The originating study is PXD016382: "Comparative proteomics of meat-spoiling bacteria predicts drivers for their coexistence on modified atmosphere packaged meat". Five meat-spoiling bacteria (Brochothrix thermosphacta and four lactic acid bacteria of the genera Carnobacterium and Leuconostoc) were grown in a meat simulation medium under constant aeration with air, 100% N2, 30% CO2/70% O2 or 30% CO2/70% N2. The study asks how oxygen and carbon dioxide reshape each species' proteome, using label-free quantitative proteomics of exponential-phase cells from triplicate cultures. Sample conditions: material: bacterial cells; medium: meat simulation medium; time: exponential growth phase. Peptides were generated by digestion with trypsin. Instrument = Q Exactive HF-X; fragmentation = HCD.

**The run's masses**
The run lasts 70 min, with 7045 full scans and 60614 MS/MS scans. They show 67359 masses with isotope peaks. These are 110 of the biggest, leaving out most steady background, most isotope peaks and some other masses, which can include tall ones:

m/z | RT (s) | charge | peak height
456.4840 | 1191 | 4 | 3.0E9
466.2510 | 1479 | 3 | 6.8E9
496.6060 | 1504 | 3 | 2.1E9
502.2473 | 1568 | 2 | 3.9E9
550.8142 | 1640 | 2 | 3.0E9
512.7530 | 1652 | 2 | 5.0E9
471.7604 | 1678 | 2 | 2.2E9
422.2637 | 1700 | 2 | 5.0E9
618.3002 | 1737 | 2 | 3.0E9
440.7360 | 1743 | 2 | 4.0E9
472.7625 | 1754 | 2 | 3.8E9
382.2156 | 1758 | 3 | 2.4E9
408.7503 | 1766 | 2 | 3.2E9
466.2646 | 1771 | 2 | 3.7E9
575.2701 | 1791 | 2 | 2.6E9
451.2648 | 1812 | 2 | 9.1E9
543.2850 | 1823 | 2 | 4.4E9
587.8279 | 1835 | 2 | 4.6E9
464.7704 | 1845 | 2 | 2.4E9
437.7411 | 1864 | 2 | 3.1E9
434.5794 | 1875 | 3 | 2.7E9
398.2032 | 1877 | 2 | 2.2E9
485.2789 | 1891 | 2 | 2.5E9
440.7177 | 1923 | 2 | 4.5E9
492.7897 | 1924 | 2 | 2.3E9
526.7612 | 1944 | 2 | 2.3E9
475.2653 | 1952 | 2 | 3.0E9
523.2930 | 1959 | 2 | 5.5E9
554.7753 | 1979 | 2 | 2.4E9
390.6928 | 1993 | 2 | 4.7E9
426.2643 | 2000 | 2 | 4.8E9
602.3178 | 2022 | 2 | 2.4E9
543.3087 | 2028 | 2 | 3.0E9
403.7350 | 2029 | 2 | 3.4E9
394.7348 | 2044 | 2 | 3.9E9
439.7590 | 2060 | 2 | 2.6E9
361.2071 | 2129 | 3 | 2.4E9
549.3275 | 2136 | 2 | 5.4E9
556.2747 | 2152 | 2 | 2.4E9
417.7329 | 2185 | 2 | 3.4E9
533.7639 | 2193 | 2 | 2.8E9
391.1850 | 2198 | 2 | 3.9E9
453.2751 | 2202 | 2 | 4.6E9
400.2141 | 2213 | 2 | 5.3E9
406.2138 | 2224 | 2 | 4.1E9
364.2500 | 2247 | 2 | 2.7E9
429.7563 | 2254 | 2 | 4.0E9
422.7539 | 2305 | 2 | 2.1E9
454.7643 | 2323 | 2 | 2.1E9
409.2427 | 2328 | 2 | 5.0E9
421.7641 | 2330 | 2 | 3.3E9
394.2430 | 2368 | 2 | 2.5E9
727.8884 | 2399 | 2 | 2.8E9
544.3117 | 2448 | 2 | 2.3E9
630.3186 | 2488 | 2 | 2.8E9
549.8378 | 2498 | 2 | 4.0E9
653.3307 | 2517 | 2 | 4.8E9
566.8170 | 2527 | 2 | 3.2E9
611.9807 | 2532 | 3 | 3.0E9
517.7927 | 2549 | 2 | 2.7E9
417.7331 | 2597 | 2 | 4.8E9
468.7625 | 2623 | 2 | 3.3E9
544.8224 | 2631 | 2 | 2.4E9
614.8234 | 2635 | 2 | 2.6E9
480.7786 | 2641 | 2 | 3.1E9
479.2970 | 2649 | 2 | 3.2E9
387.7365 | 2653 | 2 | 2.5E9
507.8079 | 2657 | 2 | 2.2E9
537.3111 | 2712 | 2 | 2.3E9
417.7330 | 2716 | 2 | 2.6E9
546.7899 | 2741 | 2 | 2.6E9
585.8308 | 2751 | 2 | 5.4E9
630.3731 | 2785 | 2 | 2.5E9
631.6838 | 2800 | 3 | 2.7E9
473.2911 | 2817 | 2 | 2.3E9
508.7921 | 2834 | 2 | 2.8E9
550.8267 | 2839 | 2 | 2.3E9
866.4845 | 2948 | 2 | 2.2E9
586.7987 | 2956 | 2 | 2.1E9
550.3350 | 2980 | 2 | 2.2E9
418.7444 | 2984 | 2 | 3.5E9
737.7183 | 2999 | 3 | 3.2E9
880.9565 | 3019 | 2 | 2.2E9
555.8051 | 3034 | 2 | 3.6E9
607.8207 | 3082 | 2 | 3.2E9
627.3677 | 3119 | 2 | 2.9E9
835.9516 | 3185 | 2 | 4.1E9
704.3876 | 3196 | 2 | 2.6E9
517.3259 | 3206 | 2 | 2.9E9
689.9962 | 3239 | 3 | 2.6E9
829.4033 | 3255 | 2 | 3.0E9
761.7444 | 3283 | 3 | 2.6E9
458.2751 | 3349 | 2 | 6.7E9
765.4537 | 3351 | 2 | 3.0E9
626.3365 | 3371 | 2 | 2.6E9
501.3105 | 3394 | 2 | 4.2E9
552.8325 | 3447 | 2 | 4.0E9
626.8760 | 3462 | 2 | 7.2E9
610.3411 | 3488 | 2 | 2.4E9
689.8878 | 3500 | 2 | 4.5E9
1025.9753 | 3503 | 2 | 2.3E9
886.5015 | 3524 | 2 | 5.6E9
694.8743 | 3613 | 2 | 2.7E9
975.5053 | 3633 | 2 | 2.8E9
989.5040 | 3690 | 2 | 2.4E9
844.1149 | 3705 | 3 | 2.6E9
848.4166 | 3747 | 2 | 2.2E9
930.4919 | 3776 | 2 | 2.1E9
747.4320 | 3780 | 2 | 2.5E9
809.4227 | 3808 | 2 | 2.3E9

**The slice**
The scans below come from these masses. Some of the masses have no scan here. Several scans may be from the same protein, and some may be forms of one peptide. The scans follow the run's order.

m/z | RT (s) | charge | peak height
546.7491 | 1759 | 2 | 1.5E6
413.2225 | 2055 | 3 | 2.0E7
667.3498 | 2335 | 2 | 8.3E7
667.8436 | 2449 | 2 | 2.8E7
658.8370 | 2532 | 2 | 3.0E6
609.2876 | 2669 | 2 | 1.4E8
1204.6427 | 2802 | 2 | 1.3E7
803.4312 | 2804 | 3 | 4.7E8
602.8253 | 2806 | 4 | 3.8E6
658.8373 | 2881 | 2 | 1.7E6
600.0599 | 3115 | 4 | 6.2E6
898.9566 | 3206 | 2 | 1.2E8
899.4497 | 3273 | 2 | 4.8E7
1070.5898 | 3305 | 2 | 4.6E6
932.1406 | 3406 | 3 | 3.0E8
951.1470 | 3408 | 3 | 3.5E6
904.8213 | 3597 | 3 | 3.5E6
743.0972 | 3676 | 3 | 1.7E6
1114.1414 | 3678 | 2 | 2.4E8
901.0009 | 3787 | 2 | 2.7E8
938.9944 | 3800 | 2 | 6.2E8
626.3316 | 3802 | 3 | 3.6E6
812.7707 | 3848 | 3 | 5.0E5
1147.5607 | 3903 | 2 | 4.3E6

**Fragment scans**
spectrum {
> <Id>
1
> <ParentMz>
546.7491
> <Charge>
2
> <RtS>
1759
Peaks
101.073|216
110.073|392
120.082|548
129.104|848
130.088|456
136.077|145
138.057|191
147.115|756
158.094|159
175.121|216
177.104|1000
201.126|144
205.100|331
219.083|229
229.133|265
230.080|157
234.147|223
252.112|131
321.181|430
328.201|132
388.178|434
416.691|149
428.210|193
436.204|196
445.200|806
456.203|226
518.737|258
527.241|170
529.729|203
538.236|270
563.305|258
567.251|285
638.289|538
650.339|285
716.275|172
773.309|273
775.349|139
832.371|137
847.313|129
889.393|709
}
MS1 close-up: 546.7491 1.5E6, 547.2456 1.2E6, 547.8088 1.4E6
Fragment assignments:
* 147.115 = y1 +K
* 230.080 = b2 +DN
* 716.275 = b6
* 847.313 = b7 +M
* 129.104 = y1-H2O
* 130.088 = y1-NH3
* 638.289 = y5-NH3
* 775.349 = y6-NH3
* 388.178 = y6-NH3++
* 538.236 = p-NH3++
* 110.073 = Imm-H
* 136.077 = Imm-Y
Rank 1: DNAHYDMVK (0.95)
Protein: Acetolactate synthase, catabolic (C122C_1352, A0ABP2BAJ9)

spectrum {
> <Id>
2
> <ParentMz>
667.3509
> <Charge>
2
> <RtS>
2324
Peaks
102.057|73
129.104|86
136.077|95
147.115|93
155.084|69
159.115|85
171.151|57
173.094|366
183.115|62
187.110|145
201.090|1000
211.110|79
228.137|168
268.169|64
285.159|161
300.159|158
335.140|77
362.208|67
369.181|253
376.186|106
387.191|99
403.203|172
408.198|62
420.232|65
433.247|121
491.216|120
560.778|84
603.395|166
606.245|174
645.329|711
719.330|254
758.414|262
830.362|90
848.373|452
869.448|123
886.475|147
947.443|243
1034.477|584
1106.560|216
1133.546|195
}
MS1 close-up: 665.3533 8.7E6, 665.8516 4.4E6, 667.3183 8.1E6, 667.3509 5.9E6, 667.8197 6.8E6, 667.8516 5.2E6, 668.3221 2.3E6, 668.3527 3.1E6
Fragment assignments:
* 147.115 = y1 +K
* 362.208 = y3 +SQ
* 433.247 = y4 +A
* 645.329 = y6 +PD
* 758.414 = y7 +L
* 886.475 = y8 +Q
* 1106.560 = y10 +GY
* 228.137 = b2 +IN
* 285.159 = b3 +G
* 129.104 = y1-H2O
* 869.448 = y8-NH3
* 211.110 = b2-NH3
* 335.140 = int NGY
* 136.077 = Imm-Y
Rank 1: INGYQLPDASQK (0.99)
Protein: Acetolactate synthase, catabolic (C122C_1352, A0ABP2BAJ9)
Further peaks fit a co-eluting peptide: AEVSVELDDNDK [z=2] - b2 201.090, b3 300.159, y3 376.186, b4 387.191, y4 491.216, y5 606.245, y6 719.330, y7 848.373, y8 947.443, y9 1034.477, y10 1133.546

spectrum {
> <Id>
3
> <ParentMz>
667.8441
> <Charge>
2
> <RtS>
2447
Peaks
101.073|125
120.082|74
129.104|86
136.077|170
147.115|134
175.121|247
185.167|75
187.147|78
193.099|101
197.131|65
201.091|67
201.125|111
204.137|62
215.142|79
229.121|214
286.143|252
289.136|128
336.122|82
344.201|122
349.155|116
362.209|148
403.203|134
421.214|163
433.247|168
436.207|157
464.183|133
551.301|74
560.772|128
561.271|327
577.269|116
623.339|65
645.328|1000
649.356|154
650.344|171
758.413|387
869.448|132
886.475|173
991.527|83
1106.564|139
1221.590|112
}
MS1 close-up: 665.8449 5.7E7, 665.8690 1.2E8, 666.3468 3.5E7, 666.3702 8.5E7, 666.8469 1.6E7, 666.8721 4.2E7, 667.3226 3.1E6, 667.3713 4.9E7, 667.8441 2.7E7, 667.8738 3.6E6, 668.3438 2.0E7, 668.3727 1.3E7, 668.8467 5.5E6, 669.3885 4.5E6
Compared with scan 2, this peptide measures about 0.99 Da heavier. Shared peaks include that scan's y1, y3, y4, y6, y7, y8 and y10. Shifted by that mass: that scan's b2 to 229.121, b3 to 286.143.
Fragment assignments:
* 147.115 = y1 +K
* 362.209 = y3 +SQ
* 433.247 = y4 +A
* 645.328 = y6 +PD
* 758.413 = y7 +L
* 886.475 = y8 +Q
* 1106.564 = y10 +GY
* 1221.590 = y11 +N[Deamidated]
* 229.121 = b2 +IN[Deamidated]
* 286.143 = b3 +G
* 577.269 = b5 +YQ
* 129.104 = y1-H2O
* 344.201 = y3-H2O
* 869.448 = y8-NH3
* 201.125 = a2
* 336.122 = int N[Deamidated]GY
* 349.155 = int GYQ
* 464.183 = int N[Deamidated]GYQ
* 101.073 = Imm-Q
* 136.077 = Imm-Y
Rank 1: IN[Deamidated]GYQLPDASQK (0.99)
Protein: Acetolactate synthase, catabolic (C122C_1352, A0ABP2BAJ9)

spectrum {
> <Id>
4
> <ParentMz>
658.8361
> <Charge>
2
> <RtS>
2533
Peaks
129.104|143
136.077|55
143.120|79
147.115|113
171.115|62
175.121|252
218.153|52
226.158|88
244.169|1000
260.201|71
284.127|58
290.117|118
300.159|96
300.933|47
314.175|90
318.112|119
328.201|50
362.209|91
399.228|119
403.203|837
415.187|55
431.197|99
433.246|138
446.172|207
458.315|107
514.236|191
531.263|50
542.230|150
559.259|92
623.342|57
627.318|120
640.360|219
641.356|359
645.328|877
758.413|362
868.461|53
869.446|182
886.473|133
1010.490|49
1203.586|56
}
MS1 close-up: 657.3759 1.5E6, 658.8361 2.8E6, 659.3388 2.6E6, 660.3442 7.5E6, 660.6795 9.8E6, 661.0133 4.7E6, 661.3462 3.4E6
Against scan 2, this peptide measures about 17.03 Da lighter. Shared peaks include scan 2's y1, y3, y4, y6, y7 and y8.
Fragment assignments:
* 147.115 = y1 +K
* 362.209 = y3 +SQ
* 433.246 = y4 +A
* 645.328 = y6 +PD
* 758.413 = y7 +L
* 886.473 = y8 +Q
* 1203.586 = y11 +N[Ammonia-loss]GY
* 431.197 = b4
* 559.259 = b5 +Q
* 129.104 = y1-H2O
* 627.318 = y6-H2O
* 868.461 = y8-H2O
* 869.446 = y8-NH3
* 542.230 = b5-NH3
* 403.203 = a4
* 531.263 = a5
* 284.127 = int PDA
* 318.112 = int N[Ammonia-loss]GY
* 446.172 = int N[Ammonia-loss]GYQ
* 136.077 = Imm-Y
Rank 1: IN[Ammonia-loss]GYQLPDASQK (0.75) / other (0.25)
Protein: Acetolactate synthase, catabolic (C122C_1352, A0ABP2BAJ9), if the peptide is right

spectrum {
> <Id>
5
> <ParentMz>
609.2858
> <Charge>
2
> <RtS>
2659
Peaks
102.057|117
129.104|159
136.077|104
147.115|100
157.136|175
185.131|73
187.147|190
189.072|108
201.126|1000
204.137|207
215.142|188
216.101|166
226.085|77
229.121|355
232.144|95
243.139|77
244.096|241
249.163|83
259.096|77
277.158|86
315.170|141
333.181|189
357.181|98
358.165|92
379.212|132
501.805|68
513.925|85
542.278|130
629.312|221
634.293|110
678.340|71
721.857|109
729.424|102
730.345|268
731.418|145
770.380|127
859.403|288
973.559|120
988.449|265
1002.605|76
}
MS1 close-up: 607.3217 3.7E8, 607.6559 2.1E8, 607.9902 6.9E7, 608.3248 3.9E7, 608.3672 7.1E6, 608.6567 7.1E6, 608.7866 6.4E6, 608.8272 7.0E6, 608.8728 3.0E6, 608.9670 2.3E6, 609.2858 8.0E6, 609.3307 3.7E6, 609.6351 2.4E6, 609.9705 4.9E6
Fragment assignments:
* 232.144 = y2 +GR
* 379.212 = y3 +F
* 542.278 = y4 +Y
* 629.312 = y5 +S
* 859.403 = y7 +ET
* 988.449 = y8 +E
* 229.121 = b2 +DL
* 358.165 = b3 +E
* 201.126 = a2
* 215.142 = int LE-CO
* 243.139 = int LE
* 259.096 = int EE
* 102.057 = Imm-E
* 136.077 = Imm-Y
Rank 1: DLEETSYFGR as its M+1 isotope (0.99)
Protein: Acetolactate synthase, catabolic (C122C_1352, A0ABP2BAJ9)

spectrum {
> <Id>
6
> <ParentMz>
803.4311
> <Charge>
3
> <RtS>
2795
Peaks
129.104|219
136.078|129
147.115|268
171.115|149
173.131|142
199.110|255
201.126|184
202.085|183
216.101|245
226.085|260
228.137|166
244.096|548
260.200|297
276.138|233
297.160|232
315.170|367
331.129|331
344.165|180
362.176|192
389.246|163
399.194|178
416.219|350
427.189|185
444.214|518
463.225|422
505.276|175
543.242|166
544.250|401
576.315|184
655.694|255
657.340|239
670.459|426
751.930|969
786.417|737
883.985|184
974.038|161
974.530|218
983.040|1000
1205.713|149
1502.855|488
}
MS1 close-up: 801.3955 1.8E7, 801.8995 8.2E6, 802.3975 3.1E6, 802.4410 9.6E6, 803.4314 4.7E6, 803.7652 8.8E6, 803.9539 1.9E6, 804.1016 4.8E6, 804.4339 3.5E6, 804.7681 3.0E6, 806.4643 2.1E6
Fragment assignments:
* 147.115 = y1 +K
* 260.200 = y2 +I
* 670.459 = y6
* 1205.713 = y11
* 1502.855 = y14 +PAE
* 751.930 = y14++
* 883.985 = y16++ +YT
* 983.040 = y18++ +PT
* 201.126 = b2 +LS
* 315.170 = b3 +N
* 444.214 = b4 +E
* 129.104 = y1-H2O
* 974.038 = y18-H2O++
* 974.530 = y18-NH3++
* 297.160 = b3-H2O
* 427.189 = b4-NH3
* 173.131 = a2
* 416.219 = a4
* 171.115 = int PT-CO
* 199.110 = int PT
* 202.085 = int SN
* 216.101 = int NE-CO
* 226.085 = int NE-H2O
* 228.137 = int NL
* 244.096 = int NE
* 331.129 = int SNE
* 344.165 = int PTY-H2O
* 362.176 = int PTY
* 399.194 = int TPAE
* 463.225 = int PTYT
* 136.078 = Imm-Y
Rank 1: LSNEPTYTPAEGNLNHPLTVIK (0.90)
Protein: Acetolactate synthase, catabolic (C122C_1352, A0ABP2BAJ9)

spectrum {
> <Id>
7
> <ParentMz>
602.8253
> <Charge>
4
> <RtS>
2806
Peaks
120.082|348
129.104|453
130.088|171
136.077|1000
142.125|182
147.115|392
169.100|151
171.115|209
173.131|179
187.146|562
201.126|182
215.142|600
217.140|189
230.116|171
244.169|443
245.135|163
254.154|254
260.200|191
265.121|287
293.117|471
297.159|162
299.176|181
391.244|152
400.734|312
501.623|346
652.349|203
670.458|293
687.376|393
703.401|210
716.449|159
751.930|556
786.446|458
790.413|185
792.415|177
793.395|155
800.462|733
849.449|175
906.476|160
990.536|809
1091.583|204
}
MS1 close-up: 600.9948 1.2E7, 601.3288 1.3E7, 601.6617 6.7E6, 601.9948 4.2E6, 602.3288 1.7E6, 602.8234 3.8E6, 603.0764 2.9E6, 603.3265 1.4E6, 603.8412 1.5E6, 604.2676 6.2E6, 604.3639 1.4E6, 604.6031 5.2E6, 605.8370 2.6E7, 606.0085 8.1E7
The same neutral mass as scan 6, at another charge and at about the same time. Shared peaks include scan 6's b2, y1, y2, y6 and y14++.
Fragment assignments:
* 147.115 = y1 +K
* 260.200 = y2 +I
* 670.458 = y6
* 703.401 = y13++
* 751.930 = y14++ +P
* 501.623 = y14+++
* 201.126 = b2 +LS
* 129.104 = y1-H2O
* 130.088 = y1-NH3
* 297.159 = b3-H2O
* 173.131 = a2
* 136.077 = Imm-Y
Rank 1: LSNEPTYTPAEGNLNHPLTVIK (0.90)
Protein: Acetolactate synthase, catabolic (C122C_1352, A0ABP2BAJ9)

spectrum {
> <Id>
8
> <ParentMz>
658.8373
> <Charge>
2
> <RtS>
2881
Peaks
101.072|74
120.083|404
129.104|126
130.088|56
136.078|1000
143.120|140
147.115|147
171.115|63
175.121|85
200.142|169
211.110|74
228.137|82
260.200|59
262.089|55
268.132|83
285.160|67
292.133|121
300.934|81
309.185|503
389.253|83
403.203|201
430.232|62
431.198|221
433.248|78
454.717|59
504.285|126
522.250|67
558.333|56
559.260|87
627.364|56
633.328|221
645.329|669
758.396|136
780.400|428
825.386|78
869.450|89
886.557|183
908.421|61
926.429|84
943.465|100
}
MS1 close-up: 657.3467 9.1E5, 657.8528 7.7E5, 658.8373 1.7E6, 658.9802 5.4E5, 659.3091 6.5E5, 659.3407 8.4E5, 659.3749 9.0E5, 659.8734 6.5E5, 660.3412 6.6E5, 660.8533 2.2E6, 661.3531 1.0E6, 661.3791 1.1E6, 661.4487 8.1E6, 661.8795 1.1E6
Fragment assignments:
* 147.115 = y1 +K
* 433.248 = y4 +ASQ
* 645.329 = y6 +PD
* 869.450 = y8 +Q[Ammonia-loss]L
* 228.137 = b2 +IN
* 285.160 = b3 +G
* 559.260 = b5 +YQ[Ammonia-loss]
* 129.104 = y1-H2O
* 130.088 = y1-NH3
* 211.110 = b2-NH3
* 268.132 = b3-NH3
* 431.198 = b4-NH3
* 200.142 = a2
* 101.072 = Imm-Q
* 136.078 = Imm-Y
Rank 1: INGYQ[Ammonia-loss]LPDASQK (0.45) / IN[Ammonia-loss]GYQLPDASQK (0.25) / other (0.30)
Protein: Acetolactate synthase, catabolic (C122C_1352, A0ABP2BAJ9), if the peptide is right

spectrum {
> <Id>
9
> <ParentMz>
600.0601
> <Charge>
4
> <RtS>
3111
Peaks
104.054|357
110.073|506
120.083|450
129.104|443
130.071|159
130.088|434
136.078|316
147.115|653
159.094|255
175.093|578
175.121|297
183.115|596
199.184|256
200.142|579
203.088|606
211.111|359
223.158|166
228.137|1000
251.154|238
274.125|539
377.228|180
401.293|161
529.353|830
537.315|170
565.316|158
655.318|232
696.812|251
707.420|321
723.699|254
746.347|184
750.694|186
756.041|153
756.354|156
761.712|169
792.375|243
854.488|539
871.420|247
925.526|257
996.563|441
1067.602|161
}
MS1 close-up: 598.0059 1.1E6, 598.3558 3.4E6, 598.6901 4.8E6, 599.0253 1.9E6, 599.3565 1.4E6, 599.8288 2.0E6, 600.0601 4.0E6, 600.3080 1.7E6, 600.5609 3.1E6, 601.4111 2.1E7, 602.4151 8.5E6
Fragment assignments:
* 147.115 = y1 +K
* 377.228 = y3 +MV
* 655.318 = y5 +YD
* 792.375 = y6 +H
* 696.812 = y11++
* 746.347 = y12++ +V
* 871.420 = y14++ +HI
* 723.699 = y18+++
* 761.712 = y19+++ +N
* 228.137 = b2 +LN
* 129.104 = y1-H2O
* 130.088 = y1-NH3
* 211.111 = b2-NH3
* 200.142 = a2
* 223.158 = int HI-CO
* 251.154 = int HI
* 104.054 = Imm-M
* 110.073 = Imm-H
* 136.078 = Imm-Y
* 159.094 = Imm-W
Rank 1: LNLNTVHIVWNDNAHYDMVK as its M+1 isotope (0.90)
Protein: Acetolactate synthase, catabolic (C122C_1352, A0ABP2BAJ9)

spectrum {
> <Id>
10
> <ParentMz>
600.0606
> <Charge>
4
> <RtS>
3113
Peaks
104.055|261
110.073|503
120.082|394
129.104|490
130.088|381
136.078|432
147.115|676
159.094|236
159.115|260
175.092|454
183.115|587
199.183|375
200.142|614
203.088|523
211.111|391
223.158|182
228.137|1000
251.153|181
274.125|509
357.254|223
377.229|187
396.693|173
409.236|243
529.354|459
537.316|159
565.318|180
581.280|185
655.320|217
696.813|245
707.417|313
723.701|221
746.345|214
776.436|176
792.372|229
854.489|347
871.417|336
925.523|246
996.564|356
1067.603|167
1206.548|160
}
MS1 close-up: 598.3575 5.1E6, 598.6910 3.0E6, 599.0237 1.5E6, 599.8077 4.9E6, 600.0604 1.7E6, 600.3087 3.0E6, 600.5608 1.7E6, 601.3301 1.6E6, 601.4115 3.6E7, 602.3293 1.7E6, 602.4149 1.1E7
Fragment assignments:
* 147.115 = y1 +K
* 377.229 = y3 +MV
* 655.320 = y5 +YD
* 792.372 = y6 +H
* 396.693 = y6++
* 1206.548 = y10
* 696.813 = y11++ +W
* 746.345 = y12++ +V
* 871.417 = y14++ +HI
* 581.280 = y14+++
* 723.701 = y18+++
* 228.137 = b2 +LN
* 129.104 = y1-H2O
* 130.088 = y1-NH3
* 211.111 = b2-NH3
* 200.142 = a2
* 223.158 = int HI-CO
* 251.153 = int HI
* 104.055 = Imm-M
* 110.073 = Imm-H
* 136.078 = Imm-Y
* 159.094 = Imm-W
Rank 1: LNLNTVHIVWNDNAHYDMVK as its M+1 isotope (0.90)
Protein: Acetolactate synthase, catabolic (C122C_1352, A0ABP2BAJ9)

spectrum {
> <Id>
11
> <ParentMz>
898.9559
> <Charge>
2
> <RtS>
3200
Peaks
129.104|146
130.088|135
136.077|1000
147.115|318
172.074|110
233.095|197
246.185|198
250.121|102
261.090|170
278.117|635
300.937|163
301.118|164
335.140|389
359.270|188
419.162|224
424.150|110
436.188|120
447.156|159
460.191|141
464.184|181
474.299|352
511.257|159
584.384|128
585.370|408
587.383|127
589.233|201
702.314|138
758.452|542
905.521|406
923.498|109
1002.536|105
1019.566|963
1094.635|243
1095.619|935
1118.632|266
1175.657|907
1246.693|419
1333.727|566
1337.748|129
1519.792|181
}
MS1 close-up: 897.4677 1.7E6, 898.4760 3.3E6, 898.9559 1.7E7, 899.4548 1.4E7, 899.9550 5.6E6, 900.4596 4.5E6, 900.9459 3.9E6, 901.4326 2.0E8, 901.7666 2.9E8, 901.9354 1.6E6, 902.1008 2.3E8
Fragment assignments:
* 147.115 = y1 +K
* 246.185 = y2 +V
* 359.270 = y3 +L
* 474.299 = y4 +D
* 587.383 = y5 +I
* 758.452 = y7 +GN
* 905.521 = y8 +F
* 1019.566 = y9 +N
* 1118.632 = y10 +V
* 1175.657 = y11 +G
* 1246.693 = y12 +A
* 1333.727 = y13 +S
* 1519.792 = y15 +GE
* 278.117 = b2 +YN
* 335.140 = b3 +G
* 464.184 = b4 +E
* 129.104 = y1-H2O
* 130.088 = y1-NH3
* 1002.536 = y9-NH3
* 261.090 = b2-NH3
* 447.156 = b4-NH3
* 250.121 = a2
* 436.188 = a4
* 172.074 = int NG
* 301.118 = int NGE
* 136.077 = Imm-Y
Rank 1: YNGESAGVNFGNIDLVK (0.99)
Protein: Acetolactate synthase, catabolic (C122C_1352, A0ABP2BAJ9)

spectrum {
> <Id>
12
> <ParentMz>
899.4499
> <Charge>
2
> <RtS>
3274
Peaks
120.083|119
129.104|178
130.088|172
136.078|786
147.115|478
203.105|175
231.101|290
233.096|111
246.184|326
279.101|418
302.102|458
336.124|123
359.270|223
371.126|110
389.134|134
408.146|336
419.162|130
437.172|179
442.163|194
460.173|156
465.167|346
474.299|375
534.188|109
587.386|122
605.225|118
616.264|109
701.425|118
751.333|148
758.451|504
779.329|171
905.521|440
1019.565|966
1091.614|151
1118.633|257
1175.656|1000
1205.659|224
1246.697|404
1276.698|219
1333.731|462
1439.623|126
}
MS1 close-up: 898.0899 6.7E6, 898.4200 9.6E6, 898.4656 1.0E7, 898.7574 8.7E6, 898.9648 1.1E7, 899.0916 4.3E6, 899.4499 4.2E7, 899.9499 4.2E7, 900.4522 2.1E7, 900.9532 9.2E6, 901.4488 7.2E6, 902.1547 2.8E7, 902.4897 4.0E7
Against scan 11, the neutral mass is about 0.99 Da heavier. The peaks in common include that scan's y5, y7, y8, y9, y10, y11, y12 and y13. Moved by the same mass: scan 11's b2 to 279.101, b3 to 336.124, b4 to 465.167.
Fragment assignments:
* 147.115 = y1 +K
* 246.184 = y2 +V
* 359.270 = y3 +L
* 474.299 = y4 +D
* 587.386 = y5 +I
* 701.425 = y6 +N
* 758.451 = y7 +G
* 905.521 = y8 +F
* 1019.565 = y9 +N
* 1118.633 = y10 +V
* 1175.656 = y11 +G
* 1246.697 = y12 +A
* 1333.731 = y13 +S
* 279.101 = b2 +YN[Deamidated]
* 336.124 = b3 +G
* 465.167 = b4 +E
* 779.329 = b8
* 1439.623 = b14
* 129.104 = y1-H2O
* 130.088 = y1-NH3
* 534.188 = b5-H2O
* 605.225 = b6-H2O
* 437.172 = a4
* 751.333 = a8
* 302.102 = int N[Deamidated]GE
* 389.134 = int N[Deamidated]GES
* 120.083 = Imm-F
* 136.078 = Imm-Y
Rank 1: YN[Deamidated]GESAGVNFGNIDLVK (0.98)
Protein: Acetolactate synthase, catabolic (C122C_1352, A0ABP2BAJ9)

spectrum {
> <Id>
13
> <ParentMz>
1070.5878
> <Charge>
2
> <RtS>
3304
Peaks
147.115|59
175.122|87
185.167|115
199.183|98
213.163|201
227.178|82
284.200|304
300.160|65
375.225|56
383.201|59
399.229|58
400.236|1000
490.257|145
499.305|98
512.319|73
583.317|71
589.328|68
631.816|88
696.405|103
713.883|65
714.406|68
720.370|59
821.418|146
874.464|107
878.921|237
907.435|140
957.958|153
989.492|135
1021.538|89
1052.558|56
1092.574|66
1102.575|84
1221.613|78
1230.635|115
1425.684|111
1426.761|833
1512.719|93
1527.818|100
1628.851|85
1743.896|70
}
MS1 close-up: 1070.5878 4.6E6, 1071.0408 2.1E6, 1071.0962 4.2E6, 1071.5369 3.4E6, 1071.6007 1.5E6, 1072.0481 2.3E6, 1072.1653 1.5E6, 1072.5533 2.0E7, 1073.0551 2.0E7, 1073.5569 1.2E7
Fragment assignments:
* 175.122 = y1 +R
* 400.236 = y3 +PQ
* 499.305 = y4 +V
* 874.464 = y7 +NNF
* 989.492 = y8 +D
* 1102.575 = y9 +I
* 1230.635 = y10 +Q
* 1426.761 = y12 +PV
* 713.883 = y12++
* 1527.818 = y13 +T
* 1628.851 = y14 +T
* 1743.896 = y15 +D
* 213.163 = b2 +IV
* 284.200 = b3 +A
* 512.319 = b5 +LD
* 714.406 = b7 +TT
* 696.405 = b7-H2O
* 185.167 = a2
* 300.160 = int ALD
* 399.229 = int VALD
Rank 1: IVALDTTPVQIDNNFVPQR (0.99)
Protein: Acetolactate synthase, catabolic (C122C_1352, A0ABP2BAJ9)

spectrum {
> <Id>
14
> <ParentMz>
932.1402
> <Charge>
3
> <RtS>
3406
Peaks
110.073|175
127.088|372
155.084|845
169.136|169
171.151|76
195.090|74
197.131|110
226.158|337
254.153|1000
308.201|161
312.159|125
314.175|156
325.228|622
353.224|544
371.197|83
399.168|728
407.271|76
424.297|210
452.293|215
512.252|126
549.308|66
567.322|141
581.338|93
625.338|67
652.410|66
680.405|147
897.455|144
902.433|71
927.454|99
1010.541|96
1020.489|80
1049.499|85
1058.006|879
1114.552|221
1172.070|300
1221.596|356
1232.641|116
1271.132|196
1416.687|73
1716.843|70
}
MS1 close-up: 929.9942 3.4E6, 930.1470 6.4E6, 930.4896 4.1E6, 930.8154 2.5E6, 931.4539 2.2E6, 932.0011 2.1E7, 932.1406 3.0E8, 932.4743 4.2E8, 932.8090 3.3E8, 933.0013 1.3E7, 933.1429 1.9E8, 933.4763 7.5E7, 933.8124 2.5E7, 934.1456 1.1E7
Fragment assignments:
* 399.168 = y4
* 512.252 = y5 +I
* 625.338 = y6 +L
* 897.455 = y9 +GSQ
* 1010.541 = y10 +L
* 1416.687 = y13 +NYE
* 902.433 = y16++ +YSH
* 1058.006 = y19++ +PVD
* 1114.552 = y20++ +I
* 1172.070 = y21++ +D
* 1221.596 = y22++ +V
* 1271.132 = y23++ +V
* 155.084 = b2 +GP
* 254.153 = b3 +V
* 353.224 = b4 +V
* 452.293 = b5 +V
* 567.322 = b6 +D
* 680.405 = b7 +I
* 1049.499 = y19-NH3++
* 549.308 = b6-H2O
* 127.088 = a2
* 226.158 = a3
* 325.228 = a4
* 424.297 = a5
* 652.410 = a7
* 169.136 = int PV-CO
* 195.090 = int HG
* 197.131 = int PV
* 312.159 = int PVD
* 314.175 = int VVD
* 110.073 = Imm-H
Rank 1: GPVVVDIPVDYSHNYELGSQLIHGEG (0.99)
Protein: Acetolactate synthase, catabolic (C122C_1352, A0ABP2BAJ9)

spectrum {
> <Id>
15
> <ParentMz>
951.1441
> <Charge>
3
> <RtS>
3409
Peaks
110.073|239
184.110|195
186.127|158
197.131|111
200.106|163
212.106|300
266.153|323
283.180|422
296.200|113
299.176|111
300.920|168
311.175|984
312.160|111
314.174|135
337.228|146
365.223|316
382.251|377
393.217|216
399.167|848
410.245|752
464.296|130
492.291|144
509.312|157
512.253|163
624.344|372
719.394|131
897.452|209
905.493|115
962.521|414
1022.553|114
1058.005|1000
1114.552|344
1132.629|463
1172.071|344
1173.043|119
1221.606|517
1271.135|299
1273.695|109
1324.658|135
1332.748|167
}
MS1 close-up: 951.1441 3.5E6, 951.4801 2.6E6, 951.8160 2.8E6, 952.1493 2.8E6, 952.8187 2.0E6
Fragment assignments:
* 399.167 = y4
* 512.253 = y5 +I
* 897.452 = y9
* 1058.005 = y19++
* 1114.552 = y20++ +I
* 1172.071 = y21++ +D
* 1221.606 = y22++ +V
* 1271.135 = y23++ +V
* 212.106 = b2 +[Carbamidomethyl]-GP
* 311.175 = b3 +V
* 410.245 = b4 +V
* 509.312 = b5 +V
* 624.344 = b6 +D
* 184.110 = a2
* 283.180 = a3
* 382.251 = a4
* 197.131 = int PV
* 296.200 = int PVV
* 312.160 = int PVD
* 314.174 = int VVD
* 110.073 = Imm-H
Rank 1: [Carbamidomethyl]-GPVVVDIPVDYSHNYELGSQLIHGEG (0.40) / other (0.60)
Protein: Acetolactate synthase, catabolic (C122C_1352, A0ABP2BAJ9), if the peptide is right

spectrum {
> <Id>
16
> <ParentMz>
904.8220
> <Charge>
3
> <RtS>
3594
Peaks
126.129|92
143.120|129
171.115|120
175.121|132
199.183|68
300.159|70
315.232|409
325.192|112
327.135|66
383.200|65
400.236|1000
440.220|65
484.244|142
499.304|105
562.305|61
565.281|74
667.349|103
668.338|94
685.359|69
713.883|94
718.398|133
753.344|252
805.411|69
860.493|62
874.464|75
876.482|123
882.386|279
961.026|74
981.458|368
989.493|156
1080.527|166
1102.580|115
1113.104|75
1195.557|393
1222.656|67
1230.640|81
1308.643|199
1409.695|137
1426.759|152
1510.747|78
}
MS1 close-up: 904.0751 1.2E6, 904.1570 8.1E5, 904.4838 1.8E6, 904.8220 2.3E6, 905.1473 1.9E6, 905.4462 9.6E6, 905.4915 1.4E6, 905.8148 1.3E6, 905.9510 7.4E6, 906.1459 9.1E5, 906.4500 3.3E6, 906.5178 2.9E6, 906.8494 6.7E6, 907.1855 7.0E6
Fragment assignments:
* 175.121 = y1 +R
* 400.236 = y3 +PQ
* 499.304 = y4 +V
* 874.464 = y7 +NNF
* 989.493 = y8 +D
* 1102.580 = y9 +I
* 1230.640 = y10 +Q
* 1426.759 = y12 +PV
* 713.883 = y12++
* 685.359 = b6
* 327.135 = b3-H2O
* 440.220 = b4-H2O
* 667.349 = b6-H2O
* 668.338 = b6-NH3
* 143.120 = int VA-CO
* 171.115 = int VA
* 300.159 = int ALD
* 325.192 = int PVQ
Rank 1: ENTLNIVALDTTPVQIDNNFVPQR as its M+1 isotope (0.90)
Protein: Acetolactate synthase, catabolic (C122C_1352, A0ABP2BAJ9)

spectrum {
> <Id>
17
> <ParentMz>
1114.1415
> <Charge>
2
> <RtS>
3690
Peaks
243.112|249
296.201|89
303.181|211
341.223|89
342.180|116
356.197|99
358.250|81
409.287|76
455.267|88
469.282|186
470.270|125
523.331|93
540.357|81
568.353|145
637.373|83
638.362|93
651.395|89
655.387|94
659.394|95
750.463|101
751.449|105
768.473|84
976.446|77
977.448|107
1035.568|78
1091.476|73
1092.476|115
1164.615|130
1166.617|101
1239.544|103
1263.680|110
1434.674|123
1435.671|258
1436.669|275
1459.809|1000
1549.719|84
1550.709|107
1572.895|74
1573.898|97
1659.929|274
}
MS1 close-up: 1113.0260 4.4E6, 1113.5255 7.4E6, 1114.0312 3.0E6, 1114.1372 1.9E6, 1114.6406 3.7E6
Fragment assignments:
* 659.394 = y7
* 1035.568 = y10 +TFQ
* 1164.615 = y11 +E
* 1263.680 = y12 +V
* 1459.809 = y14 +PV
* 1572.895 = y15 +L
* 1659.929 = y16 +S
* 341.223 = b3 +LLN
* 469.282 = b4 +Q
* 568.353 = b5 +V
* 655.387 = b6 +S
* 768.473 = b7 +L
* 637.373 = b6-H2O
* 638.362 = b6-NH3
* 750.463 = b7-H2O
* 751.449 = b7-NH3
* 540.357 = a5
* 243.112 = int NQ
* 296.201 = int PVV
* 342.180 = int NQV
* 356.197 = int LNQ
* 409.287 = int LPVV
* 455.267 = int LNQV
* 1573.898 = y15 isotope
Rank 1: LLNQVSLPVVETFQGAGVISR (0.90)
Protein: Acetolactate synthase, catabolic (C122C_1352, A0ABP2BAJ9)

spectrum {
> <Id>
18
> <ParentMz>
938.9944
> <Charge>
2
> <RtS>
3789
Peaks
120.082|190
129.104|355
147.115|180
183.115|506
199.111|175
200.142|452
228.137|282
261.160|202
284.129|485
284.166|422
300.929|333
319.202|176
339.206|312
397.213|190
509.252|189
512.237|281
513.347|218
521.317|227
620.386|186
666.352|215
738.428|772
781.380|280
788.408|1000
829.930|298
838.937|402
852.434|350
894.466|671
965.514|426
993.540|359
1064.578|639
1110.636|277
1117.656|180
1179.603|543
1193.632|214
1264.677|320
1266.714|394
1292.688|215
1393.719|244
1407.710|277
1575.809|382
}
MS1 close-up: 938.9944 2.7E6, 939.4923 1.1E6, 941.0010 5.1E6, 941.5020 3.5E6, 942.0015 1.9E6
Fragment assignments:
* 147.115 = y1 +K
* 319.202 = y3 +AT
* 666.352 = y6 +EAF
* 781.380 = y7 +D
* 894.466 = y8 +L
* 993.540 = y9 +V
* 1064.578 = y10 +A
* 1179.603 = y11 +D
* 1292.688 = y12 +L
* 1407.710 = y13 +D
* 1575.809 = y15 +PA
* 788.408 = y15++
* 838.937 = y16++ +T
* 129.104 = y1-H2O
* 829.930 = y16-H2O++
* 183.115 = b2-H2O
* 284.166 = b3-H2O
* 965.514 = b10-H2O
* 199.111 = int TP
* 284.129 = int PAD
* 397.213 = int PADL
* 120.082 = Imm-F
Rank 1: VTTPADLDAVLDEAFATK (0.99)
Protein: Acetolactate synthase, catabolic (C122C_1352, A0ABP2BAJ9)

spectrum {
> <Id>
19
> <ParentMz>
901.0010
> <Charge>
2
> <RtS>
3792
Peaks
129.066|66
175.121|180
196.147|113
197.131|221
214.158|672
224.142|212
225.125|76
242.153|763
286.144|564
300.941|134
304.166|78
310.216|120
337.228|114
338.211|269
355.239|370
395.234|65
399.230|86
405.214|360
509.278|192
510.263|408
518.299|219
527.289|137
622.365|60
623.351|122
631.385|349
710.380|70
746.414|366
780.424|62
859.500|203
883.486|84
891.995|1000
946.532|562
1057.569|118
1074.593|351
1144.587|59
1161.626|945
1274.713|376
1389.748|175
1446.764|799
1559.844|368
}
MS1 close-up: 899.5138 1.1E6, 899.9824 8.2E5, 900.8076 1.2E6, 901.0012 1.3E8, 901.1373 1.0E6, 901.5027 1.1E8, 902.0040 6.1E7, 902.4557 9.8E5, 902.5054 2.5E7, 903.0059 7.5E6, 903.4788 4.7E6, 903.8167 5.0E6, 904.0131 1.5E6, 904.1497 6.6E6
Fragment assignments:
* 175.121 = y1 +R
* 304.166 = y2 +E
* 405.214 = y3 +T
* 518.299 = y4 +L
* 631.385 = y5 +L
* 746.414 = y6 +D
* 859.500 = y7 +I
* 946.532 = y8 +S
* 1074.593 = y9 +Q
* 1161.626 = y10 +S
* 1274.713 = y11 +L
* 1389.748 = y12 +D
* 1446.764 = y13 +G
* 1559.844 = y14 +I
* 780.424 = y14++
* 242.153 = b2 +QL
* 355.239 = b3 +I
* 527.289 = b5 +GD
* 1057.569 = y9-NH3
* 224.142 = b2-H2O
* 225.125 = b2-NH3
* 337.228 = b3-H2O
* 338.211 = b3-NH3
* 395.234 = b4-NH3
* 509.278 = b5-H2O
* 510.263 = b5-NH3
* 622.365 = b6-H2O
* 623.351 = b6-NH3
* 710.380 = b7-NH3
* 214.158 = a2
* 891.995 = p-H2O++
* 286.144 = int IGD
* 399.230 = int LIGD
Rank 1: QLIGDLSQSIDLLTER (0.99)
Protein: Acetolactate synthase, catabolic (C122C_1352, A0ABP2BAJ9)

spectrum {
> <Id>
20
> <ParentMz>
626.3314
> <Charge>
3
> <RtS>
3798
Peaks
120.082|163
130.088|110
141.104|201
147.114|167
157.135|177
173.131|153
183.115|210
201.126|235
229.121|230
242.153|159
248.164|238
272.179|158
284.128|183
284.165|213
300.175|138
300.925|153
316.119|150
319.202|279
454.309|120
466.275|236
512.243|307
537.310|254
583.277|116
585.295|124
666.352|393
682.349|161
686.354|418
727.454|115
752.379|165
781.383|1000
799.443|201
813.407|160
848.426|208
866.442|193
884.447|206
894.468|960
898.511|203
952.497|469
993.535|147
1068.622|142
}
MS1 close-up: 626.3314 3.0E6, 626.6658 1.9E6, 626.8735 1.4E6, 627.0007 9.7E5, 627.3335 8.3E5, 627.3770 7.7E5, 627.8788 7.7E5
Same neutral mass as scan 18, at another charge and at about the same time. Recurring here: that scan's y1, y3, y6, y7, y8 and y9.
Fragment assignments:
* 147.114 = y1 +K
* 248.164 = y2 +T
* 319.202 = y3 +A
* 466.275 = y4 +F
* 537.310 = y5 +A
* 666.352 = y6 +E
* 781.383 = y7 +D
* 894.468 = y8 +L
* 993.535 = y9 +V
* 201.126 = b2 +VT
* 585.295 = b6
* 813.407 = b8 +LD
* 884.447 = b9 +A
* 130.088 = y1-NH3
* 183.115 = b2-H2O
* 284.165 = b3-H2O
* 866.442 = b9-H2O
* 173.131 = a2
* 229.121 = int DL
* 284.128 = int PAD
* 316.119 = int DEA
* 512.243 = int PADLD
* 583.277 = int PADLDA
* 120.082 = Imm-F
Rank 1: VTTPADLDAVLDEAFATK (0.99)
Protein: Acetolactate synthase, catabolic (C122C_1352, A0ABP2BAJ9)
Further peaks fit a co-eluting peptide: AIGLVIPELDGR [z=2] - b3 242.153, b5 454.309, y6 686.354, y7 799.443, y8 898.511, y10 1068.622

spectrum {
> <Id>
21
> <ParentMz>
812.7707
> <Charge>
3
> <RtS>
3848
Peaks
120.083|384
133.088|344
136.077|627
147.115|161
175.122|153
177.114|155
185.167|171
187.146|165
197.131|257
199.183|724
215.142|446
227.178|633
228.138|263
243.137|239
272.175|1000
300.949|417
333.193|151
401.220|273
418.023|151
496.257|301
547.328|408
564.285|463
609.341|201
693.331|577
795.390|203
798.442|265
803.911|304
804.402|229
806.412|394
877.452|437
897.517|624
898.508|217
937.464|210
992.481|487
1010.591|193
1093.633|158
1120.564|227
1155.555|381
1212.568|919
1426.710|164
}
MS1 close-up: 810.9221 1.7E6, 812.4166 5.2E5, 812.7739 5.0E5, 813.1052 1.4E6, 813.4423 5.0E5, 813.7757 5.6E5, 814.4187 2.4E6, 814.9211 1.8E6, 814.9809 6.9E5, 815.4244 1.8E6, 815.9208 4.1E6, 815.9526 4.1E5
Fragment assignments:
* 175.122 = y1 +R
* 272.175 = y2 +P
* 401.220 = y3 +E
* 564.285 = y4 +Y
* 693.331 = y5 +E
* 806.412 = y6 +I
* 877.452 = y7 +A
* 992.481 = y8 +D
* 1155.555 = y9 +Y
* 1212.568 = y10 +G
* 1426.710 = y12 +TL
* 227.178 = b2 +LL
* 798.442 = b7
* 897.517 = b8 +V
* 1093.633 = b10-H2O
* 199.183 = a2
* 187.146 = int IT-CO
* 197.131 = int IT-H2O
* 215.142 = int IT
* 243.137 = int IE
* 136.077 = Imm-Y
Rank 1: LLQQSDLVITLGYDAIEYEPR (0.99)
Protein: Acetolactate synthase, catabolic (C122C_1352, A0ABP2BAJ9)

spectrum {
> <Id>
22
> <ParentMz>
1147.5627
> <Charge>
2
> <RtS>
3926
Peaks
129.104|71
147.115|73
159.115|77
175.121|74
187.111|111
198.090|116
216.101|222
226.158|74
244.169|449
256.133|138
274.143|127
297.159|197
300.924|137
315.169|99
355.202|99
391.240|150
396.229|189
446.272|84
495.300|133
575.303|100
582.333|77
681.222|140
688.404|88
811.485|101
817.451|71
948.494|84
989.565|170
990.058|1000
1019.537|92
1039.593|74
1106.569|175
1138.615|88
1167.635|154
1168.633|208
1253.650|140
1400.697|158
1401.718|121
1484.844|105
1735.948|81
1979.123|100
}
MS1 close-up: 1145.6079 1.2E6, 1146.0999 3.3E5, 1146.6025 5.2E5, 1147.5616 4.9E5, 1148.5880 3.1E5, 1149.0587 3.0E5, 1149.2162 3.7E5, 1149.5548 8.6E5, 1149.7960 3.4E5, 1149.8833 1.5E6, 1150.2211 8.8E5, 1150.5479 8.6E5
Fragment assignments:
* 175.121 = y1 +R
* 446.272 = y4 +TAV
* 688.404 = y6 +LE
* 817.451 = y7 +E
* 948.494 = y8 +M
* 1019.537 = y9 +A
* 1106.569 = y10 +S
* 1253.650 = y11 +F
* 1400.697 = y12 +F
* 187.111 = b2 +SV
* 274.143 = b3 +S
* 256.133 = b3-H2O
* 355.202 = b4-H2O
* 159.115 = a2
Rank 1: SVSVSGDGGFFFSAMELETAVR as its M+1 isotope (0.90)
Protein: Acetolactate synthase, catabolic (C122C_1352, A0ABP2BAJ9)

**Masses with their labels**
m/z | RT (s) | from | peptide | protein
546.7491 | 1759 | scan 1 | DNAHYDMVK | Acetolactate synthase, catabolic (A0ABP2BAJ9)
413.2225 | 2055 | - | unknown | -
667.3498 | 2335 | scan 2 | INGYQLPDASQK | Acetolactate synthase, catabolic (A0ABP2BAJ9)
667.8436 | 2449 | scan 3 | IN[Deamidated]GYQLPDASQK | Acetolactate synthase, catabolic (A0ABP2BAJ9)
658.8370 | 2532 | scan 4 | IN[Ammonia-loss]GYQLPDASQK (uncertain) | Acetolactate synthase, catabolic (A0ABP2BAJ9), if the peptide is right
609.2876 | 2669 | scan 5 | DLEETSYFGR as its M+1 isotope | Acetolactate synthase, catabolic (A0ABP2BAJ9)
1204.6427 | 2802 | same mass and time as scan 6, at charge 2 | LSNEPTYTPAEGNLNHPLTVIK | Acetolactate synthase, catabolic (A0ABP2BAJ9)
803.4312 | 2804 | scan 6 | LSNEPTYTPAEGNLNHPLTVIK | Acetolactate synthase, catabolic (A0ABP2BAJ9)
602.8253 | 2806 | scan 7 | LSNEPTYTPAEGNLNHPLTVIK | Acetolactate synthase, catabolic (A0ABP2BAJ9)
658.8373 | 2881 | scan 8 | INGYQ[Ammonia-loss]LPDASQK (only a guess) | Acetolactate synthase, catabolic (A0ABP2BAJ9), if the peptide is right
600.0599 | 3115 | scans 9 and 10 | LNLNTVHIVWNDNAHYDMVK as its M+1 isotope | Acetolactate synthase, catabolic (A0ABP2BAJ9)
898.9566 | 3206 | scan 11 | YNGESAGVNFGNIDLVK | Acetolactate synthase, catabolic (A0ABP2BAJ9)
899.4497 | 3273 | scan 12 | YN[Deamidated]GESAGVNFGNIDLVK | Acetolactate synthase, catabolic (A0ABP2BAJ9)
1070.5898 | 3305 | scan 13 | IVALDTTPVQIDNNFVPQR | Acetolactate synthase, catabolic (A0ABP2BAJ9)
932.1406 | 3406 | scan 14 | GPVVVDIPVDYSHNYELGSQLIHGEG | Acetolactate synthase, catabolic (A0ABP2BAJ9)
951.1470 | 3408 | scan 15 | [Carbamidomethyl]-GPVVVDIPVDYSHNYELGSQLIHGEG (only a guess) | Acetolactate synthase, catabolic (A0ABP2BAJ9), if the peptide is right
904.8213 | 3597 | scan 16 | ENTLNIVALDTTPVQIDNNFVPQR as its M+1 isotope | Acetolactate synthase, catabolic (A0ABP2BAJ9)
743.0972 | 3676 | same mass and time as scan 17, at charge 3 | LLNQVSLPVVETFQGAGVISR | Acetolactate synthase, catabolic (A0ABP2BAJ9)
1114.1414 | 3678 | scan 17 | LLNQVSLPVVETFQGAGVISR | Acetolactate synthase, catabolic (A0ABP2BAJ9)
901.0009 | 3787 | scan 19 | QLIGDLSQSIDLLTER | Acetolactate synthase, catabolic (A0ABP2BAJ9)
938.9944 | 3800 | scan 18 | VTTPADLDAVLDEAFATK | Acetolactate synthase, catabolic (A0ABP2BAJ9)
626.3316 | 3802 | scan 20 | VTTPADLDAVLDEAFATK | Acetolactate synthase, catabolic (A0ABP2BAJ9)
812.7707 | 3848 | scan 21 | LLQQSDLVITLGYDAIEYEPR | Acetolactate synthase, catabolic (A0ABP2BAJ9)
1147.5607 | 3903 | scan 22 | SVSVSGDGGFFFSAMELETAVR as its M+1 isotope | Acetolactate synthase, catabolic (A0ABP2BAJ9)

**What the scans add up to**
- Scans 1, 2, 3, 5, 6, 7, 9, 10, 11, 12, 13, 14, 16, 17, 18, 19, 20, 21 and 22: 14 peptides of Acetolactate synthase, catabolic (C122C_1352, A0ABP2BAJ9). These scans cover residues 229-259, 271-291, 296-347, 358-379, 442-483, 490-506 and 518-561 of its 561 residues. Scans 4, 8 and 15 may belong here too.